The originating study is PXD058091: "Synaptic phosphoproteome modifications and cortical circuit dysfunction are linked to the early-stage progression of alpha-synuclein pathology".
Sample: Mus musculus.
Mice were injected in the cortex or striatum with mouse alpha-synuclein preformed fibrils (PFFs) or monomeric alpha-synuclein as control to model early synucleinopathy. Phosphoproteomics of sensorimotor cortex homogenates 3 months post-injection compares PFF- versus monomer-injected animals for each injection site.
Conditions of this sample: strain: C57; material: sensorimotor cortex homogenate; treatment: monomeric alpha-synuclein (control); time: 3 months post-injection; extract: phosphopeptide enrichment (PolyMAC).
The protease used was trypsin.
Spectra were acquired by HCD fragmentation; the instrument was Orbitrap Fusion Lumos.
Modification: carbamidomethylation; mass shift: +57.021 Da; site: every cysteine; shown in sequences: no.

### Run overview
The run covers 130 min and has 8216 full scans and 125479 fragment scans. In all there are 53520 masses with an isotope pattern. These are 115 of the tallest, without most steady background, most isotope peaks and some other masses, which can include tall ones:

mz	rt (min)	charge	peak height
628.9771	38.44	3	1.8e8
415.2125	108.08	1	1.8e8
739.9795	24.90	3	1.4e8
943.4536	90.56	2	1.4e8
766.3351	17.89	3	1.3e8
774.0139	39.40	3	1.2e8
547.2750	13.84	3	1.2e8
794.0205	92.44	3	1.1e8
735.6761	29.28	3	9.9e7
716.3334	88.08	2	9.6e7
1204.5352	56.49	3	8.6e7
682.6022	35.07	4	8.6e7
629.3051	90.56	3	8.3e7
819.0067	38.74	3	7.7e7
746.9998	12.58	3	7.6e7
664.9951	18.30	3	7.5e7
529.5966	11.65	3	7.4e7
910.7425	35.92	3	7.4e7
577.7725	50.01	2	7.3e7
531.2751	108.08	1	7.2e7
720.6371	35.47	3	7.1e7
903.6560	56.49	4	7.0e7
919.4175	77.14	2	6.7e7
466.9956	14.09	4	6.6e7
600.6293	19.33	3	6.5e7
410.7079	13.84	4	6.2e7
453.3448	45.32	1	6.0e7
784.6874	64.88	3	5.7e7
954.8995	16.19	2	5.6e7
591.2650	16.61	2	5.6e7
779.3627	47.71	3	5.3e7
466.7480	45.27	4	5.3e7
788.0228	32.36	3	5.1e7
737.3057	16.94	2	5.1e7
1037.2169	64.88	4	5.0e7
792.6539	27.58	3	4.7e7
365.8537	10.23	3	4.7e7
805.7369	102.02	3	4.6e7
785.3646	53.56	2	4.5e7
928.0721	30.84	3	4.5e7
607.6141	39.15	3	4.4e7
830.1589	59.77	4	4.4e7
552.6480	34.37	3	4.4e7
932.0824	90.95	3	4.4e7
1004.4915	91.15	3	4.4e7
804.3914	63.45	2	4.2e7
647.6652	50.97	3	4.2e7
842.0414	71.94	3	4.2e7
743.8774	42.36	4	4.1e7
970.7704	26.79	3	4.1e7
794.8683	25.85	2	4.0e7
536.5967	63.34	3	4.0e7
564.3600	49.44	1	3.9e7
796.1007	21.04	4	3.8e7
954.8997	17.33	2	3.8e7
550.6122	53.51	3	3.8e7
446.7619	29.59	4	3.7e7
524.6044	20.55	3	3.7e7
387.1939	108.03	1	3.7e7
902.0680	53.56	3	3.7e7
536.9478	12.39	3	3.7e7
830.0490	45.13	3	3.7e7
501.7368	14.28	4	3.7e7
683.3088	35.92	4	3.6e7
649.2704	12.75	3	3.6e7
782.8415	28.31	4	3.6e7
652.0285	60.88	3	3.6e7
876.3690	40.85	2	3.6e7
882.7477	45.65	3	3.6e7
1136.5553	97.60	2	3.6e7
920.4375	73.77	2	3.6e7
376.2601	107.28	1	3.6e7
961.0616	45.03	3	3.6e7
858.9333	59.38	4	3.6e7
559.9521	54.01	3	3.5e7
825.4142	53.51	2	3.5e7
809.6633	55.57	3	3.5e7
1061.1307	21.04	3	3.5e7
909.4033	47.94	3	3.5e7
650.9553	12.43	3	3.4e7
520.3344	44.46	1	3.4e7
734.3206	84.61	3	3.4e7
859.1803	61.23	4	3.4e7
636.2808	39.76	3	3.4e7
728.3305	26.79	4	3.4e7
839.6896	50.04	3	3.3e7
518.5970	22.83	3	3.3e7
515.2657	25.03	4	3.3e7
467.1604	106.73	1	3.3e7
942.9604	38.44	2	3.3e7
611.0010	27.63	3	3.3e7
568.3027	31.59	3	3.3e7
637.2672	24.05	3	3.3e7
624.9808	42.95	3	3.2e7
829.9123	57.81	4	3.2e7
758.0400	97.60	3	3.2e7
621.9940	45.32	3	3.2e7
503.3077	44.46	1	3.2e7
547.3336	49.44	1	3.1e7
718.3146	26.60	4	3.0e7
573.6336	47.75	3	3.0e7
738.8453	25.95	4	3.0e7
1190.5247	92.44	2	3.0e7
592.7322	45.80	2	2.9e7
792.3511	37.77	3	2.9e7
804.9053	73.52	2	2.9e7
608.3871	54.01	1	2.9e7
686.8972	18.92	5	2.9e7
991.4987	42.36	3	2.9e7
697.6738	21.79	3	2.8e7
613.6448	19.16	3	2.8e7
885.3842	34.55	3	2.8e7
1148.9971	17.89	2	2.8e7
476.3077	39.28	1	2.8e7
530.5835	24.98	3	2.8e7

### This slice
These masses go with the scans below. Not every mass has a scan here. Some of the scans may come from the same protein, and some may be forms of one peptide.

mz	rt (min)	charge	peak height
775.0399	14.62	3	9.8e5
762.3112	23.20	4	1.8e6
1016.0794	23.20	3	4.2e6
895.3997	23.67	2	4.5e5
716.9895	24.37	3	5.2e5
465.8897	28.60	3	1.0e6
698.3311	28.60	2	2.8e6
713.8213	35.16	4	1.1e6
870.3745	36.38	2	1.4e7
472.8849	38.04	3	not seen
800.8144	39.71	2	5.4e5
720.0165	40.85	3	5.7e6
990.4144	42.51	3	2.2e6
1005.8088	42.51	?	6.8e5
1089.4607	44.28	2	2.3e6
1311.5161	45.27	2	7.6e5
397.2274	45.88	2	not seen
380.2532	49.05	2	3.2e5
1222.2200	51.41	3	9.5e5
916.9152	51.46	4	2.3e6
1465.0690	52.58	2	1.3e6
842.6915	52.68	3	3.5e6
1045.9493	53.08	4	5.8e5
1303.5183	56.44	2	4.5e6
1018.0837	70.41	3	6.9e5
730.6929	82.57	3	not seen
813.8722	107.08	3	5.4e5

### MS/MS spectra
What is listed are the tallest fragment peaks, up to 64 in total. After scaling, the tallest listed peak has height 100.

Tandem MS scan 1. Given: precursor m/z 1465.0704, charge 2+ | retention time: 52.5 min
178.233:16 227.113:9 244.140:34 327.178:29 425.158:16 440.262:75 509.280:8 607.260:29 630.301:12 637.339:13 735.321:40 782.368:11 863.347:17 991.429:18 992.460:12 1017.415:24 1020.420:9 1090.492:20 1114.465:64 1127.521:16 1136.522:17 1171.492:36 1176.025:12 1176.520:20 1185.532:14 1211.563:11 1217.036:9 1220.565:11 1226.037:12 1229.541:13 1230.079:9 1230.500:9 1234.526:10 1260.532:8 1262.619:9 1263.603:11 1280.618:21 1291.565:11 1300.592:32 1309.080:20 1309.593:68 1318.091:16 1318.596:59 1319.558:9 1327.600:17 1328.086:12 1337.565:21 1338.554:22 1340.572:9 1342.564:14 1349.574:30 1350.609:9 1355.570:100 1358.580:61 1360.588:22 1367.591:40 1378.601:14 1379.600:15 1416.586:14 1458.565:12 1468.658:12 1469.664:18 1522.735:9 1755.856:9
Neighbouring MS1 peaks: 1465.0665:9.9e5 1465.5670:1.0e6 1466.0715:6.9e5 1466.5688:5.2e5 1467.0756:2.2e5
Candidate: S(ph)RTLS(ph)QSSESGT(ph)LPSGPPGHTMEVSC (0.30); or S(ph)RTLS(ph)QSS(ph)ESGTLPSGPPGHTMEVSC (0.10); or S(ph)RTLS(ph)QSSES(ph)GTLPSGPPGHTMEVSC (0.10); or SRT(ph)LS(ph)QSSESGT(ph)LPSGPPGHTMEVSC (0.05)
The peaks do not settle the modification site.
From: Protein NDRG2 (Ndrg2, Q9QYG0), if the peptide is right
Identified fragments (top candidate):
- b3-H3PO4, 327.178
- b3, 425.158
- b4-H3PO4, 440.262
- b5-H3PO4, 607.260
- b6-H3PO4, 735.321
- y7, 863.347
- y9, 1017.415
- y10, 1114.465
- y11, 1171.492
- y13-H2O, 1337.565
- y13, 1355.570
- y14, 1468.658
- y14 isotope, 1469.664

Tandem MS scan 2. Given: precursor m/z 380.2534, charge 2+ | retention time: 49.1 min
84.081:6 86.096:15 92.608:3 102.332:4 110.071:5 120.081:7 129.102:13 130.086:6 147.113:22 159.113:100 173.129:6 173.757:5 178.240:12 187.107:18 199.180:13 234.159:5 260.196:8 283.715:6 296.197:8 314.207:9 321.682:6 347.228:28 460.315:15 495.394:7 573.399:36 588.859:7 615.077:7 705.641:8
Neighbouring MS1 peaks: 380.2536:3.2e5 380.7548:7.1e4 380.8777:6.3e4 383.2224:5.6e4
Candidate: SVLISLK (0.80); or SVIISIK (0.10)
These differ only by I and L, which have the same mass.
From: Clathrin light chain A (Clta, O08585) (or a close relative)
Identified fragments (top candidate):
- immonium K-NH3, 84.081
- immonium L/I, 86.096
- y1-H2O, 129.102
- y1-NH3, 130.086
- y1, 147.113
- a2, 159.113
- b2, 187.107
- y2, 260.196
- internal-LIS-H2O, 296.197
- internal-LIS, 314.207
- y3, 347.228
- y4, 460.315
- y5, 573.399

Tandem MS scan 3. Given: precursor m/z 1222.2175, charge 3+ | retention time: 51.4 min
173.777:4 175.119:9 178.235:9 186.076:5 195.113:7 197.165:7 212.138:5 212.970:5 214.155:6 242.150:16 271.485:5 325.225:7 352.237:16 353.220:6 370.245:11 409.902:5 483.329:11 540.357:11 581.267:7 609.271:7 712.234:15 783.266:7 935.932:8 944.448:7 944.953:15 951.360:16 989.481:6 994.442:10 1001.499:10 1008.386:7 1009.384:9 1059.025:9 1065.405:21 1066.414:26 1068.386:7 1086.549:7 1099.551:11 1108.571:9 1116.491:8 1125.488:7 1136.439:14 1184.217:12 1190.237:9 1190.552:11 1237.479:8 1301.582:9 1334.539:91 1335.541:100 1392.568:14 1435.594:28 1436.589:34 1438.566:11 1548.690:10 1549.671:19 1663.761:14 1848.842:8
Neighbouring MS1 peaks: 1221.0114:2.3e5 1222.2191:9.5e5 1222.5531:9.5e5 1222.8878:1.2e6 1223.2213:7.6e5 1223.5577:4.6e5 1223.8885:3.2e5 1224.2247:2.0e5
Candidate: KLQLGTS(ph)QEGQGQTGSHGELLTPTAGGPAAGCCCR (0.30); or KLQLGTSQEGQGQTGS(ph)HGELLTPTAGGPAAGCCCR (0.25); or KLQLGT(ph)SQEGQGQTGSHGELLTPTAGGPAAGCCCR (0.20); or KLQLGTSQEGQGQT(ph)GSHGELLTPTAGGPAAGCCCR (0.15)
The peaks do not settle the modification site.
From: Calcium/calmodulin-dependent protein kinase type 1 (Camk1, Q91YS8)
Identified fragments (top candidate):
- y1, 175.119
- b3-H2O, 352.237
- b3-NH3, 353.220
- b3, 370.245
- b4, 483.329
- b5, 540.357
- y5, 712.234
- y6, 783.266
- y8, 951.360
- y9, 1008.386
- y9 isotope, 1009.384
- y10, 1065.405
- y10 isotope, 1066.414
- y11, 1136.439
- y12, 1237.479
- y13, 1334.539
- y13 isotope, 1335.541
- y14, 1435.594
- y14 isotope, 1436.589
- y15, 1548.690

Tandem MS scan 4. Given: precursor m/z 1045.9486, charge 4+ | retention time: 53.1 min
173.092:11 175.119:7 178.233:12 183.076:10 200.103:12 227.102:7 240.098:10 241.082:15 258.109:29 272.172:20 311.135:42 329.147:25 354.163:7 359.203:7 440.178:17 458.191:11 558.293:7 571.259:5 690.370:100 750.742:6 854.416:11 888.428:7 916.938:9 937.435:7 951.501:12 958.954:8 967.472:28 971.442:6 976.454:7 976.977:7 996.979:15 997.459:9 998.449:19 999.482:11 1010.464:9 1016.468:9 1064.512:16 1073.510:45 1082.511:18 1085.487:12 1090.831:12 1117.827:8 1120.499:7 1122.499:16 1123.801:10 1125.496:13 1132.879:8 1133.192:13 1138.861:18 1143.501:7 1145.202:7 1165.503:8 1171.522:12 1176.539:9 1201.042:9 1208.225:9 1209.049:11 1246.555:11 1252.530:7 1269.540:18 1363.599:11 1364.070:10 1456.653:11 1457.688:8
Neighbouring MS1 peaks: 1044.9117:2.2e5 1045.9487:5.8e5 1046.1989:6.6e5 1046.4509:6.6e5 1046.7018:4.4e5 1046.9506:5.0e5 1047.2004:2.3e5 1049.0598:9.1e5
Candidate: EAQELGS(ph)PEDRLQDSSDPDTGSEEEVSSRLS(ph)PPHSPR (0.35); or EAQELGS(ph)PEDRLQDSSDPDTGS(ph)EEEVSSRLSPPHSPR (0.10); or EAQELGS(ph)PEDRLQDSSDPDTGSEEEVSS(ph)RLSPPHSPR (0.10); or EAQELGS(ph)PEDRLQDSSDPDTGSEEEVS(ph)SRLSPPHSPR (0.10)
The peaks do not settle the modification site.
From: Rho guanine nucleotide exchange factor 2 (Arhgef2, Q60875), if the peptide is right
Identified fragments (top candidate):
- a2, 173.092
- y1, 175.119
- b2-H2O, 183.076
- internal-AQ, 200.103
- internal-PE, 227.102
- internal-QE-H2O, 240.098
- internal-QE, 258.109
- y2, 272.172
- b3-H2O, 311.135
- b3, 329.147
- y3, 359.203
- b4-H2O, 440.178
- b4, 458.191
- y6, 690.370
- y16-H3PO4++, 888.428
- y17-H3PO4++, 916.938
- y16++, 937.435
- y18-H3PO4++, 967.472
- y18++, 1016.468
- y20-H3PO4++, 1073.510
- y20++, 1122.499
- y21-NH3++, 1171.522

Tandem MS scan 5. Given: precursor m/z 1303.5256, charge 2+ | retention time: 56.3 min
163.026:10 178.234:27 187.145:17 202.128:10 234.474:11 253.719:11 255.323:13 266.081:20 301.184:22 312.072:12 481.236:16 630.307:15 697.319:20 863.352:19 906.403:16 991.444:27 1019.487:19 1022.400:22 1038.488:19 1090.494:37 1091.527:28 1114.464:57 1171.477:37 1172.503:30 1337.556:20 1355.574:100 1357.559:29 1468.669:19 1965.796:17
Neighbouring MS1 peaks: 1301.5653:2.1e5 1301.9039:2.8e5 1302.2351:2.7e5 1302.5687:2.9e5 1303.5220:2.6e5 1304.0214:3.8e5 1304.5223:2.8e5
Candidate: TLSQS(ph)SES(ph)GTLPSGPPGHTMEVSC (0.10); or TLSQSS(ph)ES(ph)GTLPSGPPGHTMEVSC (0.10); or TLS(ph)QSSES(ph)GTLPSGPPGHTMEVSC (0.10); or TLSQS(ph)S(ph)ESGTLPSGPPGHTMEVSC (0.10)
The peaks do not settle the modification site.
From: Protein NDRG2 (Ndrg2, Q9QYG0), if the peptide is right
Identified fragments (top candidate):
- a2, 187.145
- y2, 266.081
- y7, 863.352
- y10, 1114.464
- y11, 1171.477
- b13-H3PO4, 1337.556
- y13, 1355.574
- y14, 1468.669

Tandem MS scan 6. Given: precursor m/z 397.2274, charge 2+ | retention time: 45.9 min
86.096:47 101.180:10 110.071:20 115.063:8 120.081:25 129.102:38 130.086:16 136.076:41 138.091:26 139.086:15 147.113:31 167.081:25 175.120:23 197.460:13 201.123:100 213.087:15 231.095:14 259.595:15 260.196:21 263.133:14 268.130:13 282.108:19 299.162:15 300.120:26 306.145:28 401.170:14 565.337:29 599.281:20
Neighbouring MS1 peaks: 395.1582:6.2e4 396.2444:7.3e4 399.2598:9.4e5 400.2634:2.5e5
Candidate: no confident match

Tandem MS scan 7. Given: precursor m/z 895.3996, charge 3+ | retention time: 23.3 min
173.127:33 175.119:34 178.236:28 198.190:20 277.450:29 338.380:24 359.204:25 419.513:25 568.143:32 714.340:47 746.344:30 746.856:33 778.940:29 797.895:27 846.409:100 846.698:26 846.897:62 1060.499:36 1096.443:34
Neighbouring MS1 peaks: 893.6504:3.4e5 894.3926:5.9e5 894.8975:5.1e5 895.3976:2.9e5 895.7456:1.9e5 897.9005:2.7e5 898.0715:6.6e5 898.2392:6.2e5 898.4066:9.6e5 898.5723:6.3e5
Candidate: none found

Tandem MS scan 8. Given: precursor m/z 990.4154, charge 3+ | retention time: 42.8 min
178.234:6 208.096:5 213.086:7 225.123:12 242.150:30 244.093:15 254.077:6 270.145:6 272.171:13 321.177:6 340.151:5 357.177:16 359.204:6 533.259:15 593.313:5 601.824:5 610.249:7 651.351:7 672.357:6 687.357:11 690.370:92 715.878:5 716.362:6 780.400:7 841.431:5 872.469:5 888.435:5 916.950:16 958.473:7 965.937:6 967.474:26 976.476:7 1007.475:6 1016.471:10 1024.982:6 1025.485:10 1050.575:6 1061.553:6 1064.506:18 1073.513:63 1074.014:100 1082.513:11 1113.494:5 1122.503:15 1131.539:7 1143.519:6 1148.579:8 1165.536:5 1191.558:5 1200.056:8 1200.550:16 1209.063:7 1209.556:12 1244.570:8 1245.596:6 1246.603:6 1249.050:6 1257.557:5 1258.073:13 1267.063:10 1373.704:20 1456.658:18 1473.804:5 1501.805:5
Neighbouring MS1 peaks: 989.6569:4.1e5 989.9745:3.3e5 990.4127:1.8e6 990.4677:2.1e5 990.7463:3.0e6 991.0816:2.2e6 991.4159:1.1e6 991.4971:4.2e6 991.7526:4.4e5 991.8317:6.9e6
Candidate: LQDS(ph)SDPDTGSEEEVSSRLS(ph)PPHSPR (0.50); or LQDSS(ph)DPDTGSEEEVSSRLS(ph)PPHSPR (0.40)
The peaks do not settle the modification site.
From: Rho guanine nucleotide exchange factor 2 (Arhgef2, Q60875)
Identified fragments (top candidate):
- internal-DP, 213.086
- b2-NH3, 225.123
- b2, 242.150
- internal-QD, 244.093
- y2, 272.171
- b3-NH3, 340.151
- b3, 357.177
- y3, 359.204
- y5, 593.313
- y11-H3PO4++, 601.824
- y12-H3PO4++, 651.351
- y6-H2O, 672.357
- y6, 690.370
- y13-H3PO4++, 715.878
- y14-H3PO4++, 780.400
- y8-H3PO4, 872.469
- y16-H3PO4++, 888.435
- y17-H3PO4++, 916.950
- y17++, 965.937
- y18-H3PO4++, 967.474
- y18++, 1016.471
- y19-H3PO4++, 1024.982
- y19-H3PO4++ isotope, 1025.485
- y20-H3PO4++, 1073.513
- y20-H3PO4++ isotope, 1074.014
- y20-H2O++, 1113.494
- y20++, 1122.503

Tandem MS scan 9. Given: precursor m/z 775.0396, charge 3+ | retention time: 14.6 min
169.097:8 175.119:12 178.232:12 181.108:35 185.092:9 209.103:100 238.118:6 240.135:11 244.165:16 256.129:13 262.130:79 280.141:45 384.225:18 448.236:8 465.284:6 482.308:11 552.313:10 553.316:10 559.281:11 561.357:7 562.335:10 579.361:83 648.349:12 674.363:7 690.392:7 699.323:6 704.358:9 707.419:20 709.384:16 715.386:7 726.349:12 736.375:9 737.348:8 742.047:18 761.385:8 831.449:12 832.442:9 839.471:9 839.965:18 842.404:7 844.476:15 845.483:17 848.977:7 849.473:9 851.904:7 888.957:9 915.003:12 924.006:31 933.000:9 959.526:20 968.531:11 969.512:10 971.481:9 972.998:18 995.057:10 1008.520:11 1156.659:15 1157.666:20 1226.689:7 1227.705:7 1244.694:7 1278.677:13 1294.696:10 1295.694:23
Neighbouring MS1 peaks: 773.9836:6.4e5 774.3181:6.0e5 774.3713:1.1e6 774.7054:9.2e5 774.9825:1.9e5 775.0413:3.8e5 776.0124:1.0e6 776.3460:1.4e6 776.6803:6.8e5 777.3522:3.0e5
Candidate: HAAPAPSAKS(ph)S(ph)PSKHQPPPIR as its M+2 isotope (0.85); or HAAPAPS(ph)AKSS(ph)PSKHQPPPIR as its M+2 isotope (0.05)
The peaks do not settle the modification site.
From: Dihydropyrimidinase-related protein 1 (Crmp1, P97427)
Identified fragments (top candidate):
- internal-AP, 169.097
- y1, 175.119
- a2, 181.108
- internal-PS, 185.092
- b2, 209.103
- internal-APS-H2O, 238.118
- internal-AAP, 240.135
- internal-APS, 256.129
- b3-H2O, 262.130
- b3, 280.141
- internal-PSAK, 384.225
- y4-NH3, 465.284
- y4, 482.308
- internal-PAPSAK, 552.313
- internal-PAPSAK isotope, 553.316
- y5-NH3, 562.335
- y5, 579.361
- y6-NH3, 690.392
- y6, 707.419
- b9, 831.449
- y7, 844.476
- y7 isotope, 845.483
- y10, 1156.659
- y10 isotope, 1157.666

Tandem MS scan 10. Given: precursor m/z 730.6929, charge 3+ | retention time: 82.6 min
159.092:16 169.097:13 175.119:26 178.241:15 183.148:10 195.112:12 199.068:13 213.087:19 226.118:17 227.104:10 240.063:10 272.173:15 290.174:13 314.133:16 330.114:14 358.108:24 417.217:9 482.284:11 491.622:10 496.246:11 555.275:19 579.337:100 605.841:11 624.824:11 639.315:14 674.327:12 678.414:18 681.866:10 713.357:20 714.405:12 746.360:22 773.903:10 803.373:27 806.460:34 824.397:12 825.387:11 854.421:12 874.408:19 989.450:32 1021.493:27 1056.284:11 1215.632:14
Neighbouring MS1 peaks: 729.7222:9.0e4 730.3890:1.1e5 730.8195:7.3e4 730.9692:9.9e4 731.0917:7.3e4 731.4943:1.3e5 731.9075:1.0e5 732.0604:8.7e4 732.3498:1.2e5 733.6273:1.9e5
Candidate: EAKSSFDLPDT(ph)LQVPGLHR (0.35); or EAKS(ph)SFDLPDTLQVPGLHR (0.35); or EAKSS(ph)FDLPDTLQVPGLHR (0.20)
The peaks do not settle the modification site.
From: Voltage-dependent T-type calcium channel subunit alpha (Cacna1g, Q5SUF7)
Identified fragments (top candidate):
- y1, 175.119
- y5++, 290.174
- y4, 482.284
- y5, 579.337
- y6, 678.414
- y12++, 713.357
- y7, 806.460
- b16-H2O++, 874.408

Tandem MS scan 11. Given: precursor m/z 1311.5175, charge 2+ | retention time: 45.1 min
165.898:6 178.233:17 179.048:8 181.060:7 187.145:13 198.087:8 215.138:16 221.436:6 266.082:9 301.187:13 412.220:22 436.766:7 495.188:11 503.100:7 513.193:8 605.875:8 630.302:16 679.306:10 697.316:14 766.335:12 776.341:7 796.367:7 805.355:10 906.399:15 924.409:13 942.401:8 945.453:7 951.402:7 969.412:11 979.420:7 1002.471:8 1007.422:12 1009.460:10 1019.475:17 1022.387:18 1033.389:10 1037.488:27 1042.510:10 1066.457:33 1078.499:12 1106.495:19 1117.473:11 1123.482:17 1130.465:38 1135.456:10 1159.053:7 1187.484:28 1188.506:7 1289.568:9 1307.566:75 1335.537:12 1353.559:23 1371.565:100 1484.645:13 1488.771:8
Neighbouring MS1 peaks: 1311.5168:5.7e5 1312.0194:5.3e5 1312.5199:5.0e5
Candidate: TLS(ph)QSSES(ph)GTLPSGPPGHTM(ox)EVSC (0.20); or TLS(ph)QSS(ph)ESGTLPSGPPGHTM(ox)EVSC (0.15); or TLS(ph)QS(ph)SESGTLPSGPPGHTM(ox)EVSC (0.10); or TLSQSS(ph)ES(ph)GTLPSGPPGHTM(ox)EVSC (0.10)
The peaks do not settle the modification site.
From: Protein NDRG2 (Ndrg2, Q9QYG0), if the peptide is right
Identified fragments (top candidate):
- y1, 179.048
- a2, 187.145
- b2, 215.138
- y2, 266.082
- b4-H3PO4, 412.220
- b19-H3PO4++, 942.401
- y9-CH4SO, 969.412
- y9, 1033.389
- y10-CH4SO, 1066.457
- y11-CH4SO, 1123.482
- y10, 1130.465
- y11, 1187.484
- y13-CH4SO, 1307.566
- y13-H2O, 1353.559
- y13, 1371.565
- y14, 1484.645

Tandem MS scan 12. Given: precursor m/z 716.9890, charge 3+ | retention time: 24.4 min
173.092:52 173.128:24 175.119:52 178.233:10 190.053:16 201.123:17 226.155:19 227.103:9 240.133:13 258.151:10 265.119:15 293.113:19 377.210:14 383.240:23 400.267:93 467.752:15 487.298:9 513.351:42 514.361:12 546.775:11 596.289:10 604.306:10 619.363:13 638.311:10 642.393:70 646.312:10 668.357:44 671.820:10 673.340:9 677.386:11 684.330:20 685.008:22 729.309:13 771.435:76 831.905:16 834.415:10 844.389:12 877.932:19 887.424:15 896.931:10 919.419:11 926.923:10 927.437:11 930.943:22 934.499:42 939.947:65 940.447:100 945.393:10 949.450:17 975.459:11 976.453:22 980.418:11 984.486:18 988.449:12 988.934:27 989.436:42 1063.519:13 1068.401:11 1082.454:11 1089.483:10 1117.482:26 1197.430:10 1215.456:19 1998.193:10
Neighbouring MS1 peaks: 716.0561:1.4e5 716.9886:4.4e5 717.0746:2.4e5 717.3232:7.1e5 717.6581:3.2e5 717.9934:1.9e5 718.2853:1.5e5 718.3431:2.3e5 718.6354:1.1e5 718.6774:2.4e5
Candidate: TASETRS(ph)EGSEYEEIPKR (0.80); or TASET(ph)RSEGSEYEEIPKR (0.10); or TASETRSEGS(ph)EYEEIPKR (0.05)
The peaks do not settle the modification site.
From: Protein PRRC2A (Prrc2a, Q7TSC1)
Identified fragments (top candidate):
- b2, 173.092
- y1, 175.119
- internal-PK, 226.155
- internal-EY-CO, 265.119
- internal-EY, 293.113
- y3-NH3, 383.240
- y3, 400.267
- y7++, 467.752
- y4, 513.351
- y10++, 604.306
- y5, 642.393
- b6, 646.312
- precursor-H3PO4+++, 684.330
- y6, 771.435
- y14-H3PO4++, 831.905
- y7, 934.499
- y16-H3PO4++, 939.947
- y16-H3PO4++ isotope, 940.447
- y17-H3PO4++, 975.459
- y16-NH3++, 980.418
- y16++, 988.934
- y16++ isotope, 989.436
- b10-H2O, 1068.401
- b11-H3PO4, 1117.482
- b11, 1215.456

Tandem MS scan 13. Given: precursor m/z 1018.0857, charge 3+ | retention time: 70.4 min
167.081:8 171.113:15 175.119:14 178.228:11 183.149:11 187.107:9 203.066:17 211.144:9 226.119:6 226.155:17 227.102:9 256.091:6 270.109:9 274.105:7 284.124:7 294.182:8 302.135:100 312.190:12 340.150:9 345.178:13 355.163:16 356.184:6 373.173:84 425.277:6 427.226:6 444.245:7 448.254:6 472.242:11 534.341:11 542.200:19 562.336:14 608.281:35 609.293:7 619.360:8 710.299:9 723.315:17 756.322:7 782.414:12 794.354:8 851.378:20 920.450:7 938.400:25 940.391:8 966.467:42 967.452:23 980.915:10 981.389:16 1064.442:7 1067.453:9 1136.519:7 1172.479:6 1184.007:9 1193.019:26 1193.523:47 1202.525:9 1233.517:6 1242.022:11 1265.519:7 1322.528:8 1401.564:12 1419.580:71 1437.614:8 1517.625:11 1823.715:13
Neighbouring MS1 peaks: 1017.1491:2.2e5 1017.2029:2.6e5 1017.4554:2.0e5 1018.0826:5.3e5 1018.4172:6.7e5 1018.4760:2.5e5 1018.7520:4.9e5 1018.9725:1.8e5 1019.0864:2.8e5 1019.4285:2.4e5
Candidate: SDVAVPLT(ph)LHGYSDPGS(ph)EESGADCSVSR (0.45); or SDVAVPLTLHGYS(ph)DPGS(ph)EESGADCSVSR (0.40); or SDVAVPLTLHGY(ph)SDPGS(ph)EESGADCSVSR (0.10)
The peaks do not settle the modification site.
From: MAP6 domain-containing protein 1 (Map6d1, Q14BB9)
Identified fragments (top candidate):
- internal-VA, 171.113
- y1, 175.119
- internal-PL-CO, 183.149
- internal-SV, 187.107
- b2, 203.066
- internal-PL, 211.144
- internal-ESG-H2O, 256.091
- internal-DPG, 270.109
- internal-ESG, 274.105
- b3-H2O, 284.124
- b3, 302.135
- a4, 345.178
- b4-H2O, 355.163
- b4, 373.173
- a5, 444.245
- y4, 448.254
- b5, 472.242
- y5, 608.281
- y14-H3PO4++, 710.299
- y6, 723.315
- y7, 794.354
- y8, 851.378
- y9, 938.400
- y10, 1067.453
- y23-H3PO4++, 1242.022
- y12-H3PO4, 1265.519
- y13-H3PO4, 1322.528
- y14-H3PO4, 1419.580

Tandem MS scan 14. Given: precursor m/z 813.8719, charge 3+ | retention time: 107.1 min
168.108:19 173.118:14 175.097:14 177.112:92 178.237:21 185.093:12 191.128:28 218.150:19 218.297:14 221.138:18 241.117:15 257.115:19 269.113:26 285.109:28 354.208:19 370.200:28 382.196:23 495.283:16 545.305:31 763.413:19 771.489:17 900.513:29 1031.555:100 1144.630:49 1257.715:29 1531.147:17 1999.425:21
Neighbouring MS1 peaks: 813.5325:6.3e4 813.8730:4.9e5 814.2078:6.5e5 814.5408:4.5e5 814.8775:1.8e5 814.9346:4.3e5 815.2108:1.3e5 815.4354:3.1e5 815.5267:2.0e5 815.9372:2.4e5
Candidate: none found

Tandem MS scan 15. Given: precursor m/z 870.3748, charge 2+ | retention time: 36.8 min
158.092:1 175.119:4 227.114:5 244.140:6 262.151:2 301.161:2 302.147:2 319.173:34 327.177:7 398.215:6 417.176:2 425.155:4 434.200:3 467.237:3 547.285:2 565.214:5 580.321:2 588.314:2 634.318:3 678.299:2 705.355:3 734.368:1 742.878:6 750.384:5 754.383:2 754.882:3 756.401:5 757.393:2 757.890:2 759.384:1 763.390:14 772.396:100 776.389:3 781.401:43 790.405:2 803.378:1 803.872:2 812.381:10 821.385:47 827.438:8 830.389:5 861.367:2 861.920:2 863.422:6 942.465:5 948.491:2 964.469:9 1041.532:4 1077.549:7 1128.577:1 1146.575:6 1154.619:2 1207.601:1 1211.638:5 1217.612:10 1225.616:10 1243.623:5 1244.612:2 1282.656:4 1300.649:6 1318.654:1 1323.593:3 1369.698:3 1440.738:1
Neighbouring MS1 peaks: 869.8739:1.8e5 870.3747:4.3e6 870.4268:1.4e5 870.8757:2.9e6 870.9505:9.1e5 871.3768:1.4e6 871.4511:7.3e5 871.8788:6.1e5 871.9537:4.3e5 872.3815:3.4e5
Candidate: SRT(ph)AS(ph)LTSAASIDGSR (0.70); or S(ph)RTAS(ph)LTSAASIDGSR (0.25)
The peaks do not settle the modification site.
From: Protein NDRG2 (Ndrg2, Q9QYG0)
Identified fragments (top candidate):
- y1-NH3, 158.092
- y1, 175.119
- b2-NH3, 227.114
- b2, 244.140
- y2, 262.151
- y3-H2O, 301.161
- y3-NH3, 302.147
- y3, 319.173
- b3-H3PO4, 327.177
- b4-H3PO4, 398.215
- y4-NH3, 417.176
- b3, 425.155
- y4, 434.200
- y5, 547.285
- b5-H3PO4, 565.214
- y6, 634.318
- b6-H3PO4, 678.299
- y7, 705.355
- y8, 776.389
- precursor-H3PO4++, 821.385
- precursor-H2O++, 861.367
- y9, 863.422
- y10, 964.469
- y11, 1077.549
- y12-H3PO4, 1146.575
- y13-H3PO4, 1217.612
- b13-H3PO4, 1323.593

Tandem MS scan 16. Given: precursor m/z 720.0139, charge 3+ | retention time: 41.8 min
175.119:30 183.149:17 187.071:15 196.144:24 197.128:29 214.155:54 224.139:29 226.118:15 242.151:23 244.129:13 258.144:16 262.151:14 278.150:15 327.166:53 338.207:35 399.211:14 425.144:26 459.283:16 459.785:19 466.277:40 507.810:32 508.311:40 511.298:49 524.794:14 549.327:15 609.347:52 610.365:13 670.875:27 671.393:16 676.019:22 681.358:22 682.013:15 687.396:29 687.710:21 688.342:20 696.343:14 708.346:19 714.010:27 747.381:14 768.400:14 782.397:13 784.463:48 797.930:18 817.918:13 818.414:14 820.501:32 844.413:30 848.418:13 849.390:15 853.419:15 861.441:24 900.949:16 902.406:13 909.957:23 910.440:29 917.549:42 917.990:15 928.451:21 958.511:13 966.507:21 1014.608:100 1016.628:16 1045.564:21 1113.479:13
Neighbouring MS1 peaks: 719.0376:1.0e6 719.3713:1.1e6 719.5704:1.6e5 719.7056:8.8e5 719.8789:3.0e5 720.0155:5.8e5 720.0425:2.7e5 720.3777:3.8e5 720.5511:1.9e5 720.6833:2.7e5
Candidate: QLLAEQVSSHTTSS(ph)PLHSR (0.40); or QLLAEQVS(ph)SHTTSSPLHSR (0.20); or QLLAEQVSS(ph)HTTSSPLHSR (0.15); or QLLAEQVSSHTTS(ph)SPLHSR (0.05)
The peaks do not settle the modification site.
From: Syntaxin-16 (Stx16, Q8BVI5), if the peptide is right
Identified fragments (top candidate):
- y1, 175.119
- a2, 214.155
- b2-H2O, 224.139
- b2, 242.151
- y2, 262.151
- b3-NH3, 338.207
- y3, 399.211
- y5, 609.347
- precursor-H2O+++, 714.010
- y16-H3PO4++, 853.419
- y16++, 902.406
- y17-H3PO4++, 909.957
- y18-H3PO4++, 966.507

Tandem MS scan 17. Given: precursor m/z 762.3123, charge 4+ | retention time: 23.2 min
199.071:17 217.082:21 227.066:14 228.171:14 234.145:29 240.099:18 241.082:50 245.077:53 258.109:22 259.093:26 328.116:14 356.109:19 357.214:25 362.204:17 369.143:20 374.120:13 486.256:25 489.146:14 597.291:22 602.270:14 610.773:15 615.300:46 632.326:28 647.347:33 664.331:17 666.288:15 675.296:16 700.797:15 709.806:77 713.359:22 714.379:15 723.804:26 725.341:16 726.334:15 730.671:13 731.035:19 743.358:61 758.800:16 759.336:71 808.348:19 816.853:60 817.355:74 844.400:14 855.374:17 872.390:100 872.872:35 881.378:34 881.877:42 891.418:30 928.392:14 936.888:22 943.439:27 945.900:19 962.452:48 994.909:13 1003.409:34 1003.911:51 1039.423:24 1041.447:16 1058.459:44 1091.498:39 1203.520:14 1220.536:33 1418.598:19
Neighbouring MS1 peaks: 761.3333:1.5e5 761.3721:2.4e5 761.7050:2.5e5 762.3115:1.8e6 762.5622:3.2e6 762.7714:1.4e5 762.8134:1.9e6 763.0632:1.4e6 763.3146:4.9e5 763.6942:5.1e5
Candidate: KVEEEQEADEEDVS(ph)EEEAEDREGASK (0.99)
From: Thioredoxin-related transmembrane protein 1 (Tmx1, Q8VBT0)
Identified fragments:
- internal-DE-CO, 217.082
- internal-DE-H2O, 227.066
- b2, 228.171
- y2, 234.145
- internal-EQ-H2O, 240.099
- internal-EE-H2O, 241.082
- internal-DE, 245.077
- internal-EQ, 258.109
- internal-EE, 259.093
- internal-DEE-H2O, 356.109
- b3, 357.214
- y4, 362.204
- internal-DEE, 374.120
- b4, 486.256
- internal-DEED, 489.146
- b5-H2O, 597.291
- y11++, 610.773
- b5, 615.300
- y6, 647.347
- y12-H2O++, 666.288
- y12++, 675.296
- y13-H3PO4++, 709.806
- b6-H2O, 725.341
- b6-NH3, 726.334
- b6, 743.358
- y13++, 758.800
- y14-H3PO4++, 759.336
- y15-H3PO4++, 816.853
- y15-H3PO4++ isotope, 817.355
- b7-NH3, 855.374
- y16-H3PO4++, 881.378
- y16-H3PO4++ isotope, 881.877
- y8, 891.418
- b8, 943.439
- y17-H3PO4++, 945.900
- y9, 962.452
- y18-H3PO4++, 1003.409
- y18-H3PO4++ isotope, 1003.911
- b9-NH3, 1041.447
- b9, 1058.459
- y10, 1091.498
- y11-NH3, 1203.520
- y11, 1220.536
- y13-H3PO4, 1418.598

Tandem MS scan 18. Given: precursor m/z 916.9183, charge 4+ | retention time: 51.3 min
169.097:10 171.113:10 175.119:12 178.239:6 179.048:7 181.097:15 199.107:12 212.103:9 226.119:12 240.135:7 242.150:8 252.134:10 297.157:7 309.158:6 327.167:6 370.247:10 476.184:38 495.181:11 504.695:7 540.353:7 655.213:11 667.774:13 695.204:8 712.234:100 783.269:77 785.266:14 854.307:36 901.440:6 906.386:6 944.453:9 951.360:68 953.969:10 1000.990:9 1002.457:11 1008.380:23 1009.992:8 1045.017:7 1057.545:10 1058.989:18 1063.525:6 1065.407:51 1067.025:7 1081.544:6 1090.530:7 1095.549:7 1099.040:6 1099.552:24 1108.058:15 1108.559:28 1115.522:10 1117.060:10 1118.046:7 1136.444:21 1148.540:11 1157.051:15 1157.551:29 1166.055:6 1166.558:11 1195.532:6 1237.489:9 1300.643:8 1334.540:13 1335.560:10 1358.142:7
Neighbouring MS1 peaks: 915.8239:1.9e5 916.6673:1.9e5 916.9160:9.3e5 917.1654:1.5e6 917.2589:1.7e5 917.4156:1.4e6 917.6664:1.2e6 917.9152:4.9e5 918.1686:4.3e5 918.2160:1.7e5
Candidate: KLQLGTS(ph)QEGQGQTGSHGELLTPTAGGPAAGCCCR (0.40); or KLQLGT(ph)SQEGQGQTGSHGELLTPTAGGPAAGCCCR (0.35); or KLQLGTSQEGQGQTGS(ph)HGELLTPTAGGPAAGCCCR (0.15); or KLQLGTSQEGQGQT(ph)GSHGELLTPTAGGPAAGCCCR (0.10)
The peaks do not settle the modification site.
From: Calcium/calmodulin-dependent protein kinase type 1 (Camk1, Q91YS8)
Identified fragments (top candidate):
- internal-PA, 169.097
- internal-LG, 171.113
- y1, 175.119
- internal-TP-H2O, 181.097
- internal-TP, 199.107
- internal-GGP, 212.103
- internal-GPA, 226.119
- internal-PAA, 240.135
- internal-LQ, 242.150
- internal-GPAA, 297.157
- internal-PTAG, 327.167
- b3, 370.247
- y8++, 476.184
- y3, 495.181
- y9++, 504.695
- b5, 540.353
- y4, 655.213
- y13++, 667.774
- y5-NH3, 695.204
- y5, 712.234
- y6, 783.269
- y7, 854.307
- y8, 951.360
- b19++, 1002.457
- y9, 1008.380
- b20-H3PO4++, 1009.992
- b20++, 1058.989
- y10, 1065.407
- b21++, 1115.522
- b22-H3PO4++, 1117.060
- y11, 1136.444
- b22-H2O++, 1157.051
- b22-NH3++, 1157.551
- b22++, 1166.055
- b22++ isotope, 1166.558
- y12, 1237.489
- y13, 1334.540

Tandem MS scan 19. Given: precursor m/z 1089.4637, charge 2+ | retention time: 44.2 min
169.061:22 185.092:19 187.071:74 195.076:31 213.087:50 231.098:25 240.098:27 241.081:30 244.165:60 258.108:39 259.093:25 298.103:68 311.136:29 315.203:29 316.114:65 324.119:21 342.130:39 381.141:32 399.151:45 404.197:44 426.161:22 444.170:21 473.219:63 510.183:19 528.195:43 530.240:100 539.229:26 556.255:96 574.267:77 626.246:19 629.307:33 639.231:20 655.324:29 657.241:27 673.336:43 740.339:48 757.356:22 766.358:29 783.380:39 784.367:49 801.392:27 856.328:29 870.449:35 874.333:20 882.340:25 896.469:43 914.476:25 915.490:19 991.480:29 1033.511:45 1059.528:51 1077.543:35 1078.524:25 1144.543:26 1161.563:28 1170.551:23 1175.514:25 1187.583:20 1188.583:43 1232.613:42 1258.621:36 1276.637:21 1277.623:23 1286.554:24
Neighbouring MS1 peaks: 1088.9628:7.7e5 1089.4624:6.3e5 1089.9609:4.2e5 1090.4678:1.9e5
Candidate: ETEGEEQAQYLQVTS(ph)CPK as its M+1 isotope (0.95)
From: Potassium voltage-gated channel subfamily A member 2 (Kcna2, P63141)
Identified fragments:
- b2-H2O, 213.087
- b2, 231.098
- y2, 244.165
- internal-EGE-H2O, 298.103
- internal-EGE, 316.114
- b3-H2O, 342.130
- b4-H2O, 399.151
- y3, 404.197
- internal-GEEQ, 444.170
- y4-H3PO4, 473.219
- b5-H2O, 528.195
- y5-H3PO4, 574.267
- b6-H2O, 657.241
- y6-H3PO4, 673.336
- y7-H3PO4, 801.392
- b8-H2O, 856.328
- b8, 874.333
- y7-NH3, 882.340
- y8-H3PO4, 914.476
- y9-H3PO4, 1077.543
- y9, 1175.514
- y11-H3PO4, 1276.637
- y10-NH3, 1286.554

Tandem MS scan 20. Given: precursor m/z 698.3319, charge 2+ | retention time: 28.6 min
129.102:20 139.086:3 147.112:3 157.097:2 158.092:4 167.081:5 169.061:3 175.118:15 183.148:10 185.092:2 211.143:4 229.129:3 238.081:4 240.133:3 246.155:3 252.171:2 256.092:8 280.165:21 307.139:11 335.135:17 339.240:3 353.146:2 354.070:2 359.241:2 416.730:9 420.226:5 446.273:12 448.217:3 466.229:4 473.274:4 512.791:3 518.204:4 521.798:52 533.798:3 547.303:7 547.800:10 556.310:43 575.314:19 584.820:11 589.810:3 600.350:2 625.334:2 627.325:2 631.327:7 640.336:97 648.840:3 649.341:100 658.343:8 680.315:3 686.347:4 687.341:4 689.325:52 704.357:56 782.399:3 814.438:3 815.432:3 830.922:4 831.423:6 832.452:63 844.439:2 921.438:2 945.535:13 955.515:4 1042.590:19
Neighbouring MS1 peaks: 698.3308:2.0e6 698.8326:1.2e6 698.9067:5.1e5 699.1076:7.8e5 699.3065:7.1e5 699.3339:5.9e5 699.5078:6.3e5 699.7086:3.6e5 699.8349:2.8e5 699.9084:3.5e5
Candidate: EGS(ph)PLKEESLAR (0.99)
From: Ermin (Ermn, Q5EBJ4)
Identified fragments:
- y1-NH3, 158.092
- b2-H2O, 169.061
- y1, 175.118
- internal-PL-CO, 183.148
- internal-PL, 211.143
- y2-NH3, 229.129
- y2, 246.155
- b3-H3PO4, 256.092
- internal-PLK, 339.240
- b4-H3PO4, 353.146
- b3, 354.070
- y3, 359.241
- y7++, 416.730
- y4, 446.273
- b5-H3PO4, 466.229
- y8++, 473.274
- y9-H2O++, 512.791
- y9++, 521.798
- y10-H3PO4++, 556.310
- y5, 575.314
- y11-H3PO4++, 584.820
- precursor-H3PO4++, 649.341
- y6-H2O, 686.347
- precursor-H2O++, 689.325
- y6, 704.357
- y7-H2O, 814.438
- y7-NH3, 815.432
- y7, 832.452
- y8, 945.535
- y9, 1042.590

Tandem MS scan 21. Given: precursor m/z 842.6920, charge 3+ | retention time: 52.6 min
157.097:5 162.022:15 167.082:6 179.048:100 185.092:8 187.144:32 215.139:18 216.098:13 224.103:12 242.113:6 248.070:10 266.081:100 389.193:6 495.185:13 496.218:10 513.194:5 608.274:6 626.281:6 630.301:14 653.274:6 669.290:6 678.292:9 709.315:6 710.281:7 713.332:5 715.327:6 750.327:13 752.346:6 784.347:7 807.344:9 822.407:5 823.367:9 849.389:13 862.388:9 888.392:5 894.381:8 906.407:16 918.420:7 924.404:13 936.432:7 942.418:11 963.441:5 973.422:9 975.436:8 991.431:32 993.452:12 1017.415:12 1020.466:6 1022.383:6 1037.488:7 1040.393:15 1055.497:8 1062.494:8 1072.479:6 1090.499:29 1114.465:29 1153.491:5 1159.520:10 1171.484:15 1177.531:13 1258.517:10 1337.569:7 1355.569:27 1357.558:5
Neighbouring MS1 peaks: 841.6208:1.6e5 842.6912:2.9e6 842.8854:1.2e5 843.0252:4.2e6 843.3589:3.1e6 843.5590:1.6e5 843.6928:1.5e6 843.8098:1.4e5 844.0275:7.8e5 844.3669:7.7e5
Candidate: TLS(ph)QSSESGTLPSGPPGHTMEVSC (0.25); or TLSQS(ph)SESGTLPSGPPGHTMEVSC (0.25); or TLSQSS(ph)ESGTLPSGPPGHTMEVSC (0.25); or TLSQSSES(ph)GTLPSGPPGHTMEVSC (0.10)
The peaks do not settle the modification site.
From: Protein NDRG2 (Ndrg2, Q9QYG0)
Identified fragments (top candidate):
- internal-PS-CO, 157.097
- internal-PS-H2O, 167.082
- y1, 179.048
- internal-PS, 185.092
- a2, 187.144
- b2, 215.139
- internal-QS, 216.098
- internal-PSG-H2O, 224.103
- internal-PSG, 242.113
- y2-H2O, 248.070
- y2, 266.081
- internal-PPGH, 389.193
- internal-PGHTME, 653.274
- y13-H2O++, 669.290
- y13++, 678.292
- b7-H3PO4, 715.327
- b19-H2O++, 942.418
- y9, 1017.415
- b10-H2O, 1040.393
- y10, 1114.465
- b11, 1171.484
- y12, 1258.517
- b13-H2O, 1337.569
- b13, 1355.569

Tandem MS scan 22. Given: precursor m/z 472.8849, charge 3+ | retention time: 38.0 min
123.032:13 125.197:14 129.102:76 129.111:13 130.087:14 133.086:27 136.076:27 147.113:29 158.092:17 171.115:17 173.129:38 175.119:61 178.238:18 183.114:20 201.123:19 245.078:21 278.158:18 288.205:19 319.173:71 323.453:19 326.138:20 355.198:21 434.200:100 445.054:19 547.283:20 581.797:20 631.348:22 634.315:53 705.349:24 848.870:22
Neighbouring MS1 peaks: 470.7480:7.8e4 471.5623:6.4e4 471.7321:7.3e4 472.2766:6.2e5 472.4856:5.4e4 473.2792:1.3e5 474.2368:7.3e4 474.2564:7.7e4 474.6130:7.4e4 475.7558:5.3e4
Candidate: TAS(ph)LTSAASIDGSR (0.40); or T(ph)ASLTSAASIDGSR (0.35); or TASLTS(ph)AASIDGSR (0.10); or TASLT(ph)SAASIDGSR (0.10)
The peaks do not settle the modification site.
From: Protein NDRG2 (Ndrg2, Q9QYG0)
Identified fragments (top candidate):
- y1-NH3, 158.092
- internal-SI-CO, 173.129
- y1, 175.119
- internal-SI-H2O, 183.114
- internal-SI, 201.123
- y3, 319.173
- b4-H3PO4, 355.198
- y4, 434.200
- y5, 547.283
- y6, 634.315
- y7, 705.349

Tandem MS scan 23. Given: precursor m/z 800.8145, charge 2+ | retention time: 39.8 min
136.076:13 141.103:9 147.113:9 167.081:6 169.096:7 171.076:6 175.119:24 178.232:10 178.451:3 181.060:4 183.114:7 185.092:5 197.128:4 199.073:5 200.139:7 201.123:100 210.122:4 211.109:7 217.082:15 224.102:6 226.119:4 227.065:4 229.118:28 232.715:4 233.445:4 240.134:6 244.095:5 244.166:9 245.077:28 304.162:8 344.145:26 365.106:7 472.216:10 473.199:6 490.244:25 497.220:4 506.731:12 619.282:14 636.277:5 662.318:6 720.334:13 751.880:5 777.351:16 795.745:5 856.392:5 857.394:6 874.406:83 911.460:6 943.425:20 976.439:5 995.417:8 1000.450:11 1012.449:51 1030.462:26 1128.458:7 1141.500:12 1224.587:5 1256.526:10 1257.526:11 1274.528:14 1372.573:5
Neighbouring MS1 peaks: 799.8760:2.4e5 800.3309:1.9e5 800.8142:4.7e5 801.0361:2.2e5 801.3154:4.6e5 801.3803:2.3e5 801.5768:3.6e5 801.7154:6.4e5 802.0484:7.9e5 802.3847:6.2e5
Candidate: DIDESS(ph)PGTEWER (0.99)
From: Clathrin light chain A (Clta, O08585)
Identified fragments:
- y1, 175.119
- internal-ES-H2O, 199.073
- a2, 201.123
- b2-H2O, 211.109
- internal-ES, 217.082
- internal-DE-H2O, 227.065
- b2, 229.118
- internal-DE, 245.077
- y2, 304.162
- b3, 344.145
- y8-H3PO4++, 472.216
- y3, 490.244
- y4, 619.282
- y5, 720.334
- y6, 777.351
- y7-H2O, 856.392
- y7, 874.406
- y8-H3PO4, 943.425
- y9-H3PO4, 1030.462
- y11-H3PO4, 1274.528

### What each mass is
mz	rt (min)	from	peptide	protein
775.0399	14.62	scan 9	HAAPAPSAKS(ph)S(ph)PSKHQPPPIR as its M+2 isotope (site uncertain)	Crmp1
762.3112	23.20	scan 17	KVEEEQEADEEDVS(ph)EEEAEDREGASK	Tmx1
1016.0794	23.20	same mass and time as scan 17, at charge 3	KVEEEQEADEEDVS(ph)EEEAEDREGASK	Tmx1
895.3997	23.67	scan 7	unknown	-
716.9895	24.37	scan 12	TASETRS(ph)EGSEYEEIPKR (site uncertain)	Prrc2a
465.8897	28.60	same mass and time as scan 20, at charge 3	EGS(ph)PLKEESLAR	Ermn
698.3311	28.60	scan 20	EGS(ph)PLKEESLAR	Ermn
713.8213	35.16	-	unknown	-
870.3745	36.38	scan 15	SRT(ph)AS(ph)LTSAASIDGSR (site uncertain)	Ndrg2
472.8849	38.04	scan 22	TAS(ph)LTSAASIDGSR (site uncertain)	Ndrg2
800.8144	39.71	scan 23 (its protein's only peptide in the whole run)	DIDESS(ph)PGTEWER	Clta (rests on one peptide)
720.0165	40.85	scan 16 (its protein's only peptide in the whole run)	QLLAEQVSSHTTSS(ph)PLHSR (only a guess)	Stx16, if the peptide is right (rests on one peptide)
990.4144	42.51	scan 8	LQDS(ph)SDPDTGSEEEVSSRLS(ph)PPHSPR (site uncertain)	Arhgef2
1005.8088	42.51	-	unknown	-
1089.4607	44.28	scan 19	ETEGEEQAQYLQVTS(ph)CPK as its M+1 isotope	Kcna2
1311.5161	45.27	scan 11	TLS(ph)QSSES(ph)GTLPSGPPGHTM(ox)EVSC (only a guess)	Ndrg2, if the peptide is right
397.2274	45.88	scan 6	unknown	-
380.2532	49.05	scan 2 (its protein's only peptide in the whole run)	SVLISLK (I or L uncertain)	Clta (or a close relative) (rests on one peptide)
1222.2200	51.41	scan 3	KLQLGTS(ph)QEGQGQTGSHGELLTPTAGGPAAGCCCR (site uncertain)	Camk1
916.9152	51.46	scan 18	KLQLGTS(ph)QEGQGQTGSHGELLTPTAGGPAAGCCCR (site uncertain)	Camk1
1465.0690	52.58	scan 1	S(ph)RTLS(ph)QSSESGT(ph)LPSGPPGHTMEVSC (only a guess)	Ndrg2, if the peptide is right
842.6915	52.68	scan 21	TLS(ph)QSSESGTLPSGPPGHTMEVSC (site uncertain)	Ndrg2
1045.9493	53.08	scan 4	EAQELGS(ph)PEDRLQDSSDPDTGSEEEVSSRLS(ph)PPHSPR (only a guess)	Arhgef2, if the peptide is right
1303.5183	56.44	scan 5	TLSQS(ph)SES(ph)GTLPSGPPGHTMEVSC (only a guess)	Ndrg2, if the peptide is right
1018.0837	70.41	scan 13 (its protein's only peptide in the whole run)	SDVAVPLT(ph)LHGYSDPGS(ph)EESGADCSVSR (site uncertain)	Map6d1 (rests on one peptide)
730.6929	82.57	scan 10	EAKSSFDLPDT(ph)LQVPGLHR (site uncertain)	Cacna1g
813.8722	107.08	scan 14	unknown	-

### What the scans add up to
- Scans 2 and 23: 2 peptides of Clathrin light chain A (Clta, O08585). These scans cover residues 188-200 and 223-229 of its 235 residues. 1 of the peptides could also come from a close relative.
- Scans 15, 21 and 22: 3 peptides of Protein NDRG2 (Ndrg2, Q9QYG0). These scans cover residues 328-343 and 348-371 of its 371 residues. Scans 1, 5 and 11 may belong here too.